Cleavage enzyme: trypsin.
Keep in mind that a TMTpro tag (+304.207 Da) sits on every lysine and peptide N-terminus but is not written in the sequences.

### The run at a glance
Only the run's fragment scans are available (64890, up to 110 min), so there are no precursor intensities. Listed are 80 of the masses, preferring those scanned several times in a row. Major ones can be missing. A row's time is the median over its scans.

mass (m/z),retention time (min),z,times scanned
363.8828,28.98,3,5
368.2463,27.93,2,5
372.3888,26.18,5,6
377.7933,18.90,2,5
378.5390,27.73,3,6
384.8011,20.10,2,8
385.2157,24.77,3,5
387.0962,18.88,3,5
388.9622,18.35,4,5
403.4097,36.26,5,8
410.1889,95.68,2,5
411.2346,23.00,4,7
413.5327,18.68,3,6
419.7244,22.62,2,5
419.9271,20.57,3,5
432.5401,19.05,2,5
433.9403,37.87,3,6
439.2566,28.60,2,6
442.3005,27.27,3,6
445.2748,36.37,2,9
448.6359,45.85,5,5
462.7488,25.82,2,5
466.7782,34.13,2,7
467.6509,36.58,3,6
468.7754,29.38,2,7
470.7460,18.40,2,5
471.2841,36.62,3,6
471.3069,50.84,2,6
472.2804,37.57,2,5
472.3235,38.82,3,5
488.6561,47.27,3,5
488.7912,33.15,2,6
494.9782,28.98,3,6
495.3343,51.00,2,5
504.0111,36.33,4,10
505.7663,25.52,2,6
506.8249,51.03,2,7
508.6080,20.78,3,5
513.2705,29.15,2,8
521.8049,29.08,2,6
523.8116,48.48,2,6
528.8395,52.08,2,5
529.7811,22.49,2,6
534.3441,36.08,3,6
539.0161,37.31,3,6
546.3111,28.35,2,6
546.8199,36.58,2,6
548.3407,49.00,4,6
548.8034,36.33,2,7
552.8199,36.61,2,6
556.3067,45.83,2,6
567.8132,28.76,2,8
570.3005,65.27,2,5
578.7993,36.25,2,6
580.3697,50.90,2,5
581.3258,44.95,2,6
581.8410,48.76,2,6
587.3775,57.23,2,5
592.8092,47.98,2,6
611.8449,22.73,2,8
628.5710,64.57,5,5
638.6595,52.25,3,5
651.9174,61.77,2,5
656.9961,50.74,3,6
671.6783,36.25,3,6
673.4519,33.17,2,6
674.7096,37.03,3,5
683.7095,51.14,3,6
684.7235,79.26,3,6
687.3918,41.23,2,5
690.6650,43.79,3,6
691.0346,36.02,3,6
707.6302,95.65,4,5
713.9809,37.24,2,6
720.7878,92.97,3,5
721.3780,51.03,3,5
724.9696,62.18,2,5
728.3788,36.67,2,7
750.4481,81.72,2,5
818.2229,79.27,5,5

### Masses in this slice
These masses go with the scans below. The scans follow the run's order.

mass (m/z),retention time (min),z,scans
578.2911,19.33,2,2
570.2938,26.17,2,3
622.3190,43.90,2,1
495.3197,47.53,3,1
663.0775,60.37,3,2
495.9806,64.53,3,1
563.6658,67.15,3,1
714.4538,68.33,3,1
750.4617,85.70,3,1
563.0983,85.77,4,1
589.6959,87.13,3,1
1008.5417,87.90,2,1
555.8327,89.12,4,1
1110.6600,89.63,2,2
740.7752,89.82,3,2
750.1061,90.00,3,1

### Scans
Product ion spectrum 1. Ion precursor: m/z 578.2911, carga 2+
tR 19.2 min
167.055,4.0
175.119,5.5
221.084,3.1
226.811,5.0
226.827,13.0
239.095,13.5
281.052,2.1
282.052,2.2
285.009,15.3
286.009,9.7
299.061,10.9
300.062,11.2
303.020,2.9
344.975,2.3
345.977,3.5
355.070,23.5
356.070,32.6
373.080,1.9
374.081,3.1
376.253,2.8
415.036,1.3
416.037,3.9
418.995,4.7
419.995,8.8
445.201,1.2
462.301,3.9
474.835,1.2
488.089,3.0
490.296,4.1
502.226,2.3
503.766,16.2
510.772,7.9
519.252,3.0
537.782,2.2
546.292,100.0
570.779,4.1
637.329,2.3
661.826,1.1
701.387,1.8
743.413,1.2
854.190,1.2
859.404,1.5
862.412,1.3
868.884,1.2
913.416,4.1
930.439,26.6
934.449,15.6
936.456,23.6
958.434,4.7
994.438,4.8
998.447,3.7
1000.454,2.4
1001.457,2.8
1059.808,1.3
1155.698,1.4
Putative peptide: ANM(+15.99)QSER
Chance of being right: 90%
Annotation: 175.119 = y1 | 519.252 = y4 | 376.253 = b1 | 490.296 = b2 | 637.329 = b3 | 502.226 = y4-17 | 701.387 = b4-64 | 462.301 = a2 | 546.292 = precursor-64^2

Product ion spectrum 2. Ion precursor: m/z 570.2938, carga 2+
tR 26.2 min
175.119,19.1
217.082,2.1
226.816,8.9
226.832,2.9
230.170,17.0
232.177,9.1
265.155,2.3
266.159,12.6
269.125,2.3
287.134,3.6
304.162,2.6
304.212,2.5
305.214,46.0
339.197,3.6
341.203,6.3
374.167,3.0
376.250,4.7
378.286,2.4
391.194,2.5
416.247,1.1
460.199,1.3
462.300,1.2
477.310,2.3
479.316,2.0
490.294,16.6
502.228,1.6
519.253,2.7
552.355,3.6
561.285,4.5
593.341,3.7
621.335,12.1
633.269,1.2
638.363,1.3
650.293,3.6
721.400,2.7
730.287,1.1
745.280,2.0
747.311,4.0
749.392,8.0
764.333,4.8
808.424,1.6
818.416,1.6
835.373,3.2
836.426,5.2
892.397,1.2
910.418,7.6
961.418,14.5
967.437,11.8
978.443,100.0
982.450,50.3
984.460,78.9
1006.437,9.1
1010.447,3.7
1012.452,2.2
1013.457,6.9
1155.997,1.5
Relative to scan 1, the neutral mass is about 15.99 Da lighter. Recurring here: that scan's b1, b2, y1 and y4. Shifted by that mass: that scan's b3 to 621.335.
Putative peptide: ANMQSER
Chance of being right: 99%
Annotation: 175.119 = y1 | 304.162 = y2 | 391.194 = y3 | 519.253 = y4 | 650.293 = y5 | 764.333 = y6 | 376.250 = b1 | 490.294 = b2 | 621.335 = b3 | 749.392 = b4 | 836.426 = b5 | 287.134 = y2-17 | 374.167 = y3-17 | 502.228 = y4-17 | 633.269 = y5-17 | 747.311 = y6-17 | 818.416 = b5-18 | 462.300 = a2 | 593.341 = a3 | 721.400 = a4 | 561.285 = precursor-18^2 | 305.214 = tag ion

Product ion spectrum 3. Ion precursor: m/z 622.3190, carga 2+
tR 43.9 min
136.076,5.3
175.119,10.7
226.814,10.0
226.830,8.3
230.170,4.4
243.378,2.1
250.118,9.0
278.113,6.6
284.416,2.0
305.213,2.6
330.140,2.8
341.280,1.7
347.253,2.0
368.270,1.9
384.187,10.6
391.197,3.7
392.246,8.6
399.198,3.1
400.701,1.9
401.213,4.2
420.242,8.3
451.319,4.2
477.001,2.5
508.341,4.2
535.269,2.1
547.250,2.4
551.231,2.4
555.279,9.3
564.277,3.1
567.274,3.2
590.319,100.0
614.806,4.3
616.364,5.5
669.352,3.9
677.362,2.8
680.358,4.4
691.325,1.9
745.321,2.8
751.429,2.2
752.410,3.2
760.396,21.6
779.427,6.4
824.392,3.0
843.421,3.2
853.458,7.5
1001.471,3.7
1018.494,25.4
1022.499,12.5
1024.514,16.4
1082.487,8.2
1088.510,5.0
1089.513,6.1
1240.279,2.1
Putative peptide: DM(+15.99)LYPER
Chance of being right: 99%
Annotation: 175.119 = y1 | 401.213 = y3 | 564.277 = y4 | 677.362 = y5 | 824.392 = y6 | 420.242 = b1 | 567.274 = b2 | 680.358 = b3 | 843.421 = b4 | 384.187 = y3-17 | 547.250 = y4-17 | 760.396 = y6-64 | 616.364 = b3-64 | 779.427 = b4-64 | 392.246 = a1 | 590.319 = precursor-64^2 | 136.076 = imm(Y) | 305.213 = tag ion

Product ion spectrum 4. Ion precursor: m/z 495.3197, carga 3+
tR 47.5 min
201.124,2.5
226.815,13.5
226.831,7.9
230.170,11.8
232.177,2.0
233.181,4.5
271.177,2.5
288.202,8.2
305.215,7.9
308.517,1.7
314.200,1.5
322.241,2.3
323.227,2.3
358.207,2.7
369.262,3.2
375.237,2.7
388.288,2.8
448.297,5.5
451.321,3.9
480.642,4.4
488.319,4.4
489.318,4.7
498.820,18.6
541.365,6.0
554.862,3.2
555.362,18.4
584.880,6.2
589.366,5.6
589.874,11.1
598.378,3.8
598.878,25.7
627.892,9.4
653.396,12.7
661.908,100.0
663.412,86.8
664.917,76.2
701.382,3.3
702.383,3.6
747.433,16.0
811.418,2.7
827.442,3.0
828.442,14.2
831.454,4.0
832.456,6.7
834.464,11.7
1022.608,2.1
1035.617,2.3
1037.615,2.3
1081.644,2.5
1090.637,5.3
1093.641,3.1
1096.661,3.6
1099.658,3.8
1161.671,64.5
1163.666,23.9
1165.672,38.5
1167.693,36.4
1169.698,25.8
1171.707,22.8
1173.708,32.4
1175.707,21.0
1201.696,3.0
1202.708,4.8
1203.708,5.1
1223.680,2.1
Putative peptide: KGTTLSIR
Chance of being right: 99%
Annotation: 288.202 = y2 | 375.237 = y3 | 488.319 = y4 | 589.366 = y5 | 747.433 = y7 | 369.262 = b1^2 | 448.297 = b3^2 | 498.820 = b4^2 | 555.362 = b5^2 | 598.878 = b6^2 | 271.177 = y2-17 | 358.207 = y3-17 | 589.874 = b6-18^2 | 489.318 = precursor-18^3 | 305.215 = tag ion

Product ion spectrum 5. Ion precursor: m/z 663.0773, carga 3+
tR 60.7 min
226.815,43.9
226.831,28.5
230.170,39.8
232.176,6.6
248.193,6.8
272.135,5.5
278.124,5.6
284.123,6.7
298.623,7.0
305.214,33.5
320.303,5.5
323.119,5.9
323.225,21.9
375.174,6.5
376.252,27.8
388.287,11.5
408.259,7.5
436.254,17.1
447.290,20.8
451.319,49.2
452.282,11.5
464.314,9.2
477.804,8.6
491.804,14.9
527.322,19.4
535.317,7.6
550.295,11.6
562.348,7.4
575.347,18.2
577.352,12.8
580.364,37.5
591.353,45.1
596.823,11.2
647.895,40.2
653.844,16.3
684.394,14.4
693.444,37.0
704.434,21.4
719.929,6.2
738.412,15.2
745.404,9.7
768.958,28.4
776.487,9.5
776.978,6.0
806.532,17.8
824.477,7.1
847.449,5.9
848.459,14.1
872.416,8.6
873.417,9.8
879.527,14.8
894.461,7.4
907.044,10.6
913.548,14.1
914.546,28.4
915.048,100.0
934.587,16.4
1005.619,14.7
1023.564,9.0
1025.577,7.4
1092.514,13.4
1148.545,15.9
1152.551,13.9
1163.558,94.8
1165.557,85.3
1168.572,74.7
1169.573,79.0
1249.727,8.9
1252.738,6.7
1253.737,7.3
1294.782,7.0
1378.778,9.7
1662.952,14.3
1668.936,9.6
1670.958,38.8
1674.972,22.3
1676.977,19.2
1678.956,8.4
Putative peptide: MNKAQLIEK
Chance of being right: 99%
Annotation: 451.319 = y1 | 580.364 = y2 | 693.444 = y3 | 806.532 = y4 | 934.587 = y5 | 1005.619 = y6 | 776.487 = y8^2 | 436.254 = b1 | 550.295 = b2 | 491.804 = b3^2 | 527.322 = b4^2 | 591.353 = b5^2 | 1294.782 = b6 | 647.895 = b6^2 | 704.434 = b7^2 | 768.958 = b8^2 | 562.348 = y2-18 | 408.259 = a1 | 305.214 = tag ion

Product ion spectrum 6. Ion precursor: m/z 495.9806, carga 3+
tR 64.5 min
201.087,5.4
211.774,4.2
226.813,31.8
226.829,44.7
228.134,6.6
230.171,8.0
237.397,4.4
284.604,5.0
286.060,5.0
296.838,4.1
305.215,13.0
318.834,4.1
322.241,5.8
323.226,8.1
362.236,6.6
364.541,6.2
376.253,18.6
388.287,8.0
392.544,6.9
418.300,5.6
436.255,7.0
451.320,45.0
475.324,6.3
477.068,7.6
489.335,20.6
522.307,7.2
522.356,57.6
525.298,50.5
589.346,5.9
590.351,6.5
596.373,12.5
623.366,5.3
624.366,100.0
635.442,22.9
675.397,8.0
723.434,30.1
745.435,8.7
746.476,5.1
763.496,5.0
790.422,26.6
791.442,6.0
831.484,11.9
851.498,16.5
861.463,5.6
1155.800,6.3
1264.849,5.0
Putative peptide: GYVVQIAK
Chance of being right: 99%
Annotation: 451.320 = y1 | 522.356 = y2 | 635.442 = y3 | 763.496 = y4 | 362.236 = b1 | 525.298 = b2 | 624.366 = b3 | 723.434 = b4 | 851.498 = b5 | 746.476 = y4-17 | 596.373 = a3 | 228.134 = internal VQ | 305.215 = tag ion

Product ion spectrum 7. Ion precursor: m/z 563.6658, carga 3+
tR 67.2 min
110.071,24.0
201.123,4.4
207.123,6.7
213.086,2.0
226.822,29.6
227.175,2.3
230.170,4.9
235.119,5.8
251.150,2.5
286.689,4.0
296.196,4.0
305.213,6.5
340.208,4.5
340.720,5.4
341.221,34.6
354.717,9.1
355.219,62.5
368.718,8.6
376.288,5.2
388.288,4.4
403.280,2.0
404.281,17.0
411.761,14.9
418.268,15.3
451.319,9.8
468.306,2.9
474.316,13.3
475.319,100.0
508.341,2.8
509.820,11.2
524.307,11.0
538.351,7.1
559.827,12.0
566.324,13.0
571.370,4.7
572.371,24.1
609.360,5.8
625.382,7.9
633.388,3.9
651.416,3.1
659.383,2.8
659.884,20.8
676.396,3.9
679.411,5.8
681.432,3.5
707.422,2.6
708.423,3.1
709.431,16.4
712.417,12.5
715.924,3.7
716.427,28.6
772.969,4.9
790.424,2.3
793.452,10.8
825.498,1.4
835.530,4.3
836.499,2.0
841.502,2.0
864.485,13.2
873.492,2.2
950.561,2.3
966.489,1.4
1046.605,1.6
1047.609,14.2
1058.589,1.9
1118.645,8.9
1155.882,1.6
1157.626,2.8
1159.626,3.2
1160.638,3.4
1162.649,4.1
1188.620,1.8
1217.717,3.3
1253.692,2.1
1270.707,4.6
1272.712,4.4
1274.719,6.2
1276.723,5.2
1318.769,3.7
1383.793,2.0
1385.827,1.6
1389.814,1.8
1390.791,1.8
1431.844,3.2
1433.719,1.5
Putative peptide: GFGIGGAISSSK
Chance of being right: 90%
Annotation: 451.319 = y1 | 538.351 = y2 | 625.382 = y3 | 712.417 = y4 | 825.498 = y5 | 566.324 = b3 | 679.411 = b4 | 793.452 = b6 | 864.485 = b7 | 651.416 = a4 | 836.499 = a7 | 305.213 = tag ion

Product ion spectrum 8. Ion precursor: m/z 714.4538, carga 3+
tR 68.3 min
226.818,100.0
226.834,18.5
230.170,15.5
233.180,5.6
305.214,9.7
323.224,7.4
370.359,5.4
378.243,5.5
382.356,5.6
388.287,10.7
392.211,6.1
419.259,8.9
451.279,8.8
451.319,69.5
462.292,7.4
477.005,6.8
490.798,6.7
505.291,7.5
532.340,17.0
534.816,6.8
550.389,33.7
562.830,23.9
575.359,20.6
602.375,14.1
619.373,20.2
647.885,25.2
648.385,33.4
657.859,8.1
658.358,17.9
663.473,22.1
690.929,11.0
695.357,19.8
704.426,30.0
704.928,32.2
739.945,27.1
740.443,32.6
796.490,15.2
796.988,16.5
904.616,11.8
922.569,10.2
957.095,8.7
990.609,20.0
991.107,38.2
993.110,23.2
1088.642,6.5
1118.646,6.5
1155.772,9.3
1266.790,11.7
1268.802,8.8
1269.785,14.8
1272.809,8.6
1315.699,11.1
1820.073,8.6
Putative peptide: KGEGSGIGLAIVK
Chance of being right: 99%
Annotation: 451.319 = y1 | 550.389 = y2 | 663.473 = y3 | 904.616 = y6 | 462.292 = b3^2 | 562.830 = b6^2 | 619.373 = b7^2 | 647.885 = b8^2 | 704.426 = b9^2 | 739.945 = b10^2 | 796.490 = b11^2 | 305.214 = tag ion | 648.385 = b8^2 isotope | 704.928 = b9^2 isotope | 740.443 = b10^2 isotope | 796.988 = b11^2 isotope

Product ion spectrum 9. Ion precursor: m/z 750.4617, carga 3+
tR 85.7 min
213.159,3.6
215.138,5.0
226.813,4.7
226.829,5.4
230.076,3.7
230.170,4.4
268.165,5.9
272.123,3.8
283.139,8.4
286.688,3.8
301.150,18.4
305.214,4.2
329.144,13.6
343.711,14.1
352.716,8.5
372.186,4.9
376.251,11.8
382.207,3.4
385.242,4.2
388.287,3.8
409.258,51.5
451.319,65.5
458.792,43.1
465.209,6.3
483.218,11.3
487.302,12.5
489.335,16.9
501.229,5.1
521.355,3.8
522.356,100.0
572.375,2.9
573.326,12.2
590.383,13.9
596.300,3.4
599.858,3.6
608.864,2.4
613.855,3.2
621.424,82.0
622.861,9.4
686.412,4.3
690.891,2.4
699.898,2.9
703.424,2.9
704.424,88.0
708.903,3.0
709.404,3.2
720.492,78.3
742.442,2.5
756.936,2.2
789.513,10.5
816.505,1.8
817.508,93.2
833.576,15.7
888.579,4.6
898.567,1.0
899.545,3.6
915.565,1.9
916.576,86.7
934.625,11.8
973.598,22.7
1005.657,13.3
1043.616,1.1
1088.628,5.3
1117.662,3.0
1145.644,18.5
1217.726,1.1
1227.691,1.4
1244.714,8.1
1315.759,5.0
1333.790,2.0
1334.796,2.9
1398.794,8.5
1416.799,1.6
Putative peptide: ALTNLVGN(+0.98)GVATIVVAK
Chance of being right: 99%
Annotation: 451.319 = y1 | 522.356 = y2 | 621.424 = y3 | 720.492 = y4 | 833.576 = y5 | 934.625 = y6 | 1005.657 = y7 | 1333.790 = y11 | 376.251 = b1 | 489.335 = b2 | 590.383 = b3 | 704.424 = b4 | 817.508 = b5 | 916.576 = b6 | 973.598 = b7 | 1088.628 = b8 | 1145.644 = b9 | 1244.714 = b10 | 1315.759 = b11 | 1416.799 = b12 | 572.375 = b3-18 | 686.412 = b4-18 | 898.567 = b6-18 | 899.545 = b6-17 | 1227.691 = b10-17 | 1398.794 = b12-18 | 789.513 = a5 | 888.579 = a6 | 213.159 = internal LV | 215.138 = internal LT | 230.076 = internal GN(+0.98)G | 272.123 = internal VGN(+0.98) | 329.144 = internal VGN(+0.98)G | 385.242 = internal VATI | 305.214 = tag ion | 1334.796 = y11 isotope

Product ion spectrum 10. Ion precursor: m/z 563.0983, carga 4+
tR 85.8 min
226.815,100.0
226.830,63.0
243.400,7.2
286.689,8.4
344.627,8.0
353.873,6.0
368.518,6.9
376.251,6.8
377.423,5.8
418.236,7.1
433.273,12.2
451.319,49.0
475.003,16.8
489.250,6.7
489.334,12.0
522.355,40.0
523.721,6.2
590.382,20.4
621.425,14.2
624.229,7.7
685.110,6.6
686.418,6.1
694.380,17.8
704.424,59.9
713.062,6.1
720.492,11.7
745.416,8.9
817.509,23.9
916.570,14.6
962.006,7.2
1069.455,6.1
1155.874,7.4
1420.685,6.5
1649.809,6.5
Same neutral mass as scan 9, in a different charge state and at about the same time. The peaks in common include scan 9's b3, b4, b5, b6, y1, y2, y3 and y4.
Putative peptide: ALTNLVGN(+0.98)GVATIVVAK
Chance of being right: 90%
Annotation: 451.319 = y1 | 522.355 = y2 | 621.425 = y3 | 720.492 = y4 | 376.251 = b1 | 489.334 = b2 | 590.382 = b3 | 704.424 = b4 | 817.509 = b5 | 916.570 = b6 | 686.418 = b4-18

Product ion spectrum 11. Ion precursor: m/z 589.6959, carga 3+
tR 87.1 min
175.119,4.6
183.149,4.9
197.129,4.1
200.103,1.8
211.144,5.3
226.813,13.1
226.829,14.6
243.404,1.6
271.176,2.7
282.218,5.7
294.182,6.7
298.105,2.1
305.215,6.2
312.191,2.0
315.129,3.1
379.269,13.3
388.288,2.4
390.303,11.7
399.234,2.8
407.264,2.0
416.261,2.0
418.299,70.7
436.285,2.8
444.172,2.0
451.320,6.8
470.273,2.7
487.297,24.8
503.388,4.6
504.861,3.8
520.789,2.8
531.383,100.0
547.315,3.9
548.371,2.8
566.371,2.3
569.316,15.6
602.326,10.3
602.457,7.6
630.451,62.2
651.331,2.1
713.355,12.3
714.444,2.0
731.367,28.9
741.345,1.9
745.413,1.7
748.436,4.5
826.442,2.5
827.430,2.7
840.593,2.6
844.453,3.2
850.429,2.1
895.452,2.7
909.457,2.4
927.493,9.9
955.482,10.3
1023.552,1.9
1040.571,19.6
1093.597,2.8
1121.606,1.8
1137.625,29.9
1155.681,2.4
Putative peptide: ILVPLT(-18.01)IEDAQIR
Chance of being right: 90%
Annotation: 175.119 = y1 | 416.261 = y3 | 487.297 = y4 | 602.326 = y5 | 731.367 = y6 | 844.453 = y7 | 927.493 = y8 | 1040.571 = y9 | 520.789 = y9^2 | 1137.625 = y10 | 569.316 = y10^2 | 418.299 = b1 | 531.383 = b2 | 630.451 = b3 | 840.593 = b5 | 271.176 = y2-17 | 399.234 = y3-17 | 470.273 = y4-17 | 713.355 = y6-18 | 826.442 = y7-18 | 827.430 = y7-17 | 1023.552 = y9-17 | 390.303 = a1 | 503.388 = a2 | 602.457 = a3 | 183.149 = internal PL-28 | 197.129 = internal VP | 200.103 = internal AQ | 211.144 = internal PL | 294.182 = internal PLT(-18.01) | 315.129 = internal DAQ | 407.264 = internal PLT(-18.01)I | 444.172 = internal EDAQ | 651.331 = internal PLT(-18.01)IED | 305.215 = tag ion

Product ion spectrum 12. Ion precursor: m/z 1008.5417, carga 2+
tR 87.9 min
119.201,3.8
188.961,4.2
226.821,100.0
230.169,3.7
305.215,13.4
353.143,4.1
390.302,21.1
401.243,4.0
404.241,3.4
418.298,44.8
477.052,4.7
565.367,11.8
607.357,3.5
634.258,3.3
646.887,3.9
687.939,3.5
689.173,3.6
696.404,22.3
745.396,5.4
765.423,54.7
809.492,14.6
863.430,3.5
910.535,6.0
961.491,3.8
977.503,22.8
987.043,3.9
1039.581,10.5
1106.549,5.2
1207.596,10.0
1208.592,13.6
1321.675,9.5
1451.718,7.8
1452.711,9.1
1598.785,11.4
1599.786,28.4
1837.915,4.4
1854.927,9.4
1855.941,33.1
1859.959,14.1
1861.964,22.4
Putative peptide: IFMITEPDGTFITAR
Chance of being right: 99%
Annotation: 607.357 = y5 | 765.423 = y7 | 977.503 = y9 | 1106.549 = y10 | 1207.596 = y11 | 1451.718 = y13 | 1598.785 = y14 | 418.298 = b1 | 565.367 = b2 | 696.404 = b3 | 809.492 = b4 | 910.535 = b5 | 1039.581 = b6 | 863.430 = y8-17 | 390.302 = a1 | 305.215 = tag ion | 1208.592 = y11 isotope | 1452.711 = y13 isotope

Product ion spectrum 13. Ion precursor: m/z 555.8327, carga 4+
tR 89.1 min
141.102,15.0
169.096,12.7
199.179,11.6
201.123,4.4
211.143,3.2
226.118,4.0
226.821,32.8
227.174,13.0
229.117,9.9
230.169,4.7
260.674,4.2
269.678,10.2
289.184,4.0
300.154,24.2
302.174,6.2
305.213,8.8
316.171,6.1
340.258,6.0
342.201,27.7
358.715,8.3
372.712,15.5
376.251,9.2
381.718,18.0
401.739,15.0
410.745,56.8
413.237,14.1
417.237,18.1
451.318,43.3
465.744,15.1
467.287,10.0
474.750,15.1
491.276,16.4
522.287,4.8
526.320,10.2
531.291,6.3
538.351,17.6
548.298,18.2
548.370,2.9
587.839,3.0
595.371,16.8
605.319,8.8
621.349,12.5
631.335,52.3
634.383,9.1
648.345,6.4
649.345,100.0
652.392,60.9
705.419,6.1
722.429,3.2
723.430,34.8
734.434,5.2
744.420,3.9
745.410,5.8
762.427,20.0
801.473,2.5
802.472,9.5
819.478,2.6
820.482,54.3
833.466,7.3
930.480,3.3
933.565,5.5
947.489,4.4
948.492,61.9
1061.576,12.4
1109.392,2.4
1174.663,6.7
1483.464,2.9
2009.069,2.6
Putative peptide: ADGTLADLLILPAGGSK
Chance of being right: 99%
Annotation: 451.318 = y1 | 538.351 = y2 | 269.678 = y2^2 | 595.371 = y3 | 652.392 = y4 | 723.430 = y5 | 820.482 = y6 | 410.745 = y6^2 | 933.565 = y7 | 467.287 = y7^2 | 376.251 = b1 | 491.276 = b2 | 548.298 = b3 | 649.345 = b4 | 762.427 = b5 | 833.466 = b6 | 948.492 = b7 | 1061.576 = b8 | 1174.663 = b9 | 260.674 = y2-18^2 | 289.184 = y3-18^2 | 634.383 = y4-18 | 705.419 = y5-18 | 802.472 = y6-18 | 401.739 = y6-18^2 | 631.335 = b4-18 | 744.420 = b5-18 | 930.480 = b7-18 | 621.349 = a4 | 734.434 = a5 | 141.102 = internal PA-28 | 169.096 = internal PA | 199.179 = internal LL-28 | 201.123 = internal DL-28 | 211.143 = internal LP | 226.118 = internal PAG | 227.174 = internal LL | 229.117 = internal DL | 300.154 = internal LAD | 340.258 = internal LLI | 342.201 = internal DLL | 413.237 = internal LADL | 305.213 = tag ion

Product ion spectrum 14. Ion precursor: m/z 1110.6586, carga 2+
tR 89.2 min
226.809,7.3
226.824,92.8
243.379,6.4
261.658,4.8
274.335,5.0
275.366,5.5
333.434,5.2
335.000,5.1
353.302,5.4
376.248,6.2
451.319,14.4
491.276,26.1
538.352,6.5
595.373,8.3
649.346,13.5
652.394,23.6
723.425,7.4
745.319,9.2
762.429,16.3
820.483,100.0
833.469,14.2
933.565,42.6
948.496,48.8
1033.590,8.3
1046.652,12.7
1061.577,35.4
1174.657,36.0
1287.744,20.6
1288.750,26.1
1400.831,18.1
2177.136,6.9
The same neutral mass as scan 13, at another charge and at about the same time. Recurring here: scan 13's b9, y1, y2, y3, y4, y5, y6 and y7.
Putative peptide: ADGTLADLLILPAGGSK
Chance of being right: 99%
Annotation: 451.319 = y1 | 538.352 = y2 | 595.373 = y3 | 652.394 = y4 | 723.425 = y5 | 820.483 = y6 | 933.565 = y7 | 1046.652 = y8 | 376.248 = b1 | 491.276 = b2 | 649.346 = b4 | 762.429 = b5 | 833.469 = b6 | 948.496 = b7 | 1061.577 = b8 | 1174.657 = b9 | 1287.744 = b10 | 1400.831 = b11 | 1288.750 = b10 isotope

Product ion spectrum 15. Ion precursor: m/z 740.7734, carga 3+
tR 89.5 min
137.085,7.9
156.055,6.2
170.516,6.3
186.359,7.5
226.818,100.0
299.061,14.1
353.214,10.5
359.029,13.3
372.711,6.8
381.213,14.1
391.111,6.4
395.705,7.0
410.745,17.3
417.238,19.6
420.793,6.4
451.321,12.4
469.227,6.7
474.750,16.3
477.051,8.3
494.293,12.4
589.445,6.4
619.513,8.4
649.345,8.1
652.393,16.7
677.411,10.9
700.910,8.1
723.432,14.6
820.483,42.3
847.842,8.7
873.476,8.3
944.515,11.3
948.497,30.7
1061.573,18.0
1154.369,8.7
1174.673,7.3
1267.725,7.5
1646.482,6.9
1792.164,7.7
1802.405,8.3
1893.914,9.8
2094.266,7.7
Same neutral mass as scan 13, in a different charge state and at about the same time. Shared peaks include scan 13's b7, b8, b9, y1, y4, y5, y6 and y6^2.
Putative peptide: ADGTLADLLILPAGGSK
Chance of being right: 99%
Annotation: 451.321 = y1 | 652.393 = y4 | 723.432 = y5 | 820.483 = y6 | 410.745 = y6^2 | 649.345 = b4 | 948.497 = b7 | 1061.573 = b8 | 1174.673 = b9 | 353.214 = y5-18^2

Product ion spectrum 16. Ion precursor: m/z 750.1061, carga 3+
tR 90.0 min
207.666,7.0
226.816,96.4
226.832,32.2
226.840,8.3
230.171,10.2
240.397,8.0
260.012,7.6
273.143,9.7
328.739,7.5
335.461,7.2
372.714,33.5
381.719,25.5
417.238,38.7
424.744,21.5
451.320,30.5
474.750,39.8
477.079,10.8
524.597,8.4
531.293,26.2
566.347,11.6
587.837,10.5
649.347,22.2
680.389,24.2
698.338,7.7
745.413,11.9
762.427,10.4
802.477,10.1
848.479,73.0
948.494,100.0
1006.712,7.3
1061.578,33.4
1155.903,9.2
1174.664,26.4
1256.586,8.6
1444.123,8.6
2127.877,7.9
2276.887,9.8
Compared with scan 14, the neutral mass is about 27.99 Da heavier. Recurring here: scan 14's b4, b5, b7, b8, b9 and y1. Shifted by that mass: scan 14's y2 to 566.347, y4 to 680.389, y6 to 848.479.
Putative peptide: ADGTLADLLILPAGGS(+27.99)K
Chance of being right: 90%
Annotation: 451.320 = y1 | 566.347 = y2 | 680.389 = y4 | 848.479 = y6 | 424.744 = y6^2 | 649.347 = b4 | 762.427 = b5 | 948.494 = b7 | 1061.578 = b8 | 1174.664 = b9

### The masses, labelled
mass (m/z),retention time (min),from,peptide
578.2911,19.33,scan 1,ANM(+15.99)QSER
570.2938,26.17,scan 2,ANMQSER
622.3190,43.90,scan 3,DM(+15.99)LYPER
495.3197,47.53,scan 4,KGTTLSIR
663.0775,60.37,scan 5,MNKAQLIEK
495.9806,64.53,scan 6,GYVVQIAK
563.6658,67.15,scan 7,GFGIGGAISSSK
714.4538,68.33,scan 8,KGEGSGIGLAIVK
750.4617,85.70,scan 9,ALTNLVGN(+0.98)GVATIVVAK
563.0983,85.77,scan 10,ALTNLVGN(+0.98)GVATIVVAK
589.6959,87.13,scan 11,ILVPLT(-18.01)IEDAQIR
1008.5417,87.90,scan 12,IFMITEPDGTFITAR
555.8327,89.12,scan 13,ADGTLADLLILPAGGSK
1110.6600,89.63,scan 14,ADGTLADLLILPAGGSK
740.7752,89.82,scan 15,ADGTLADLLILPAGGSK
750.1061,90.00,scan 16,ADGTLADLLILPAGGS(+27.99)K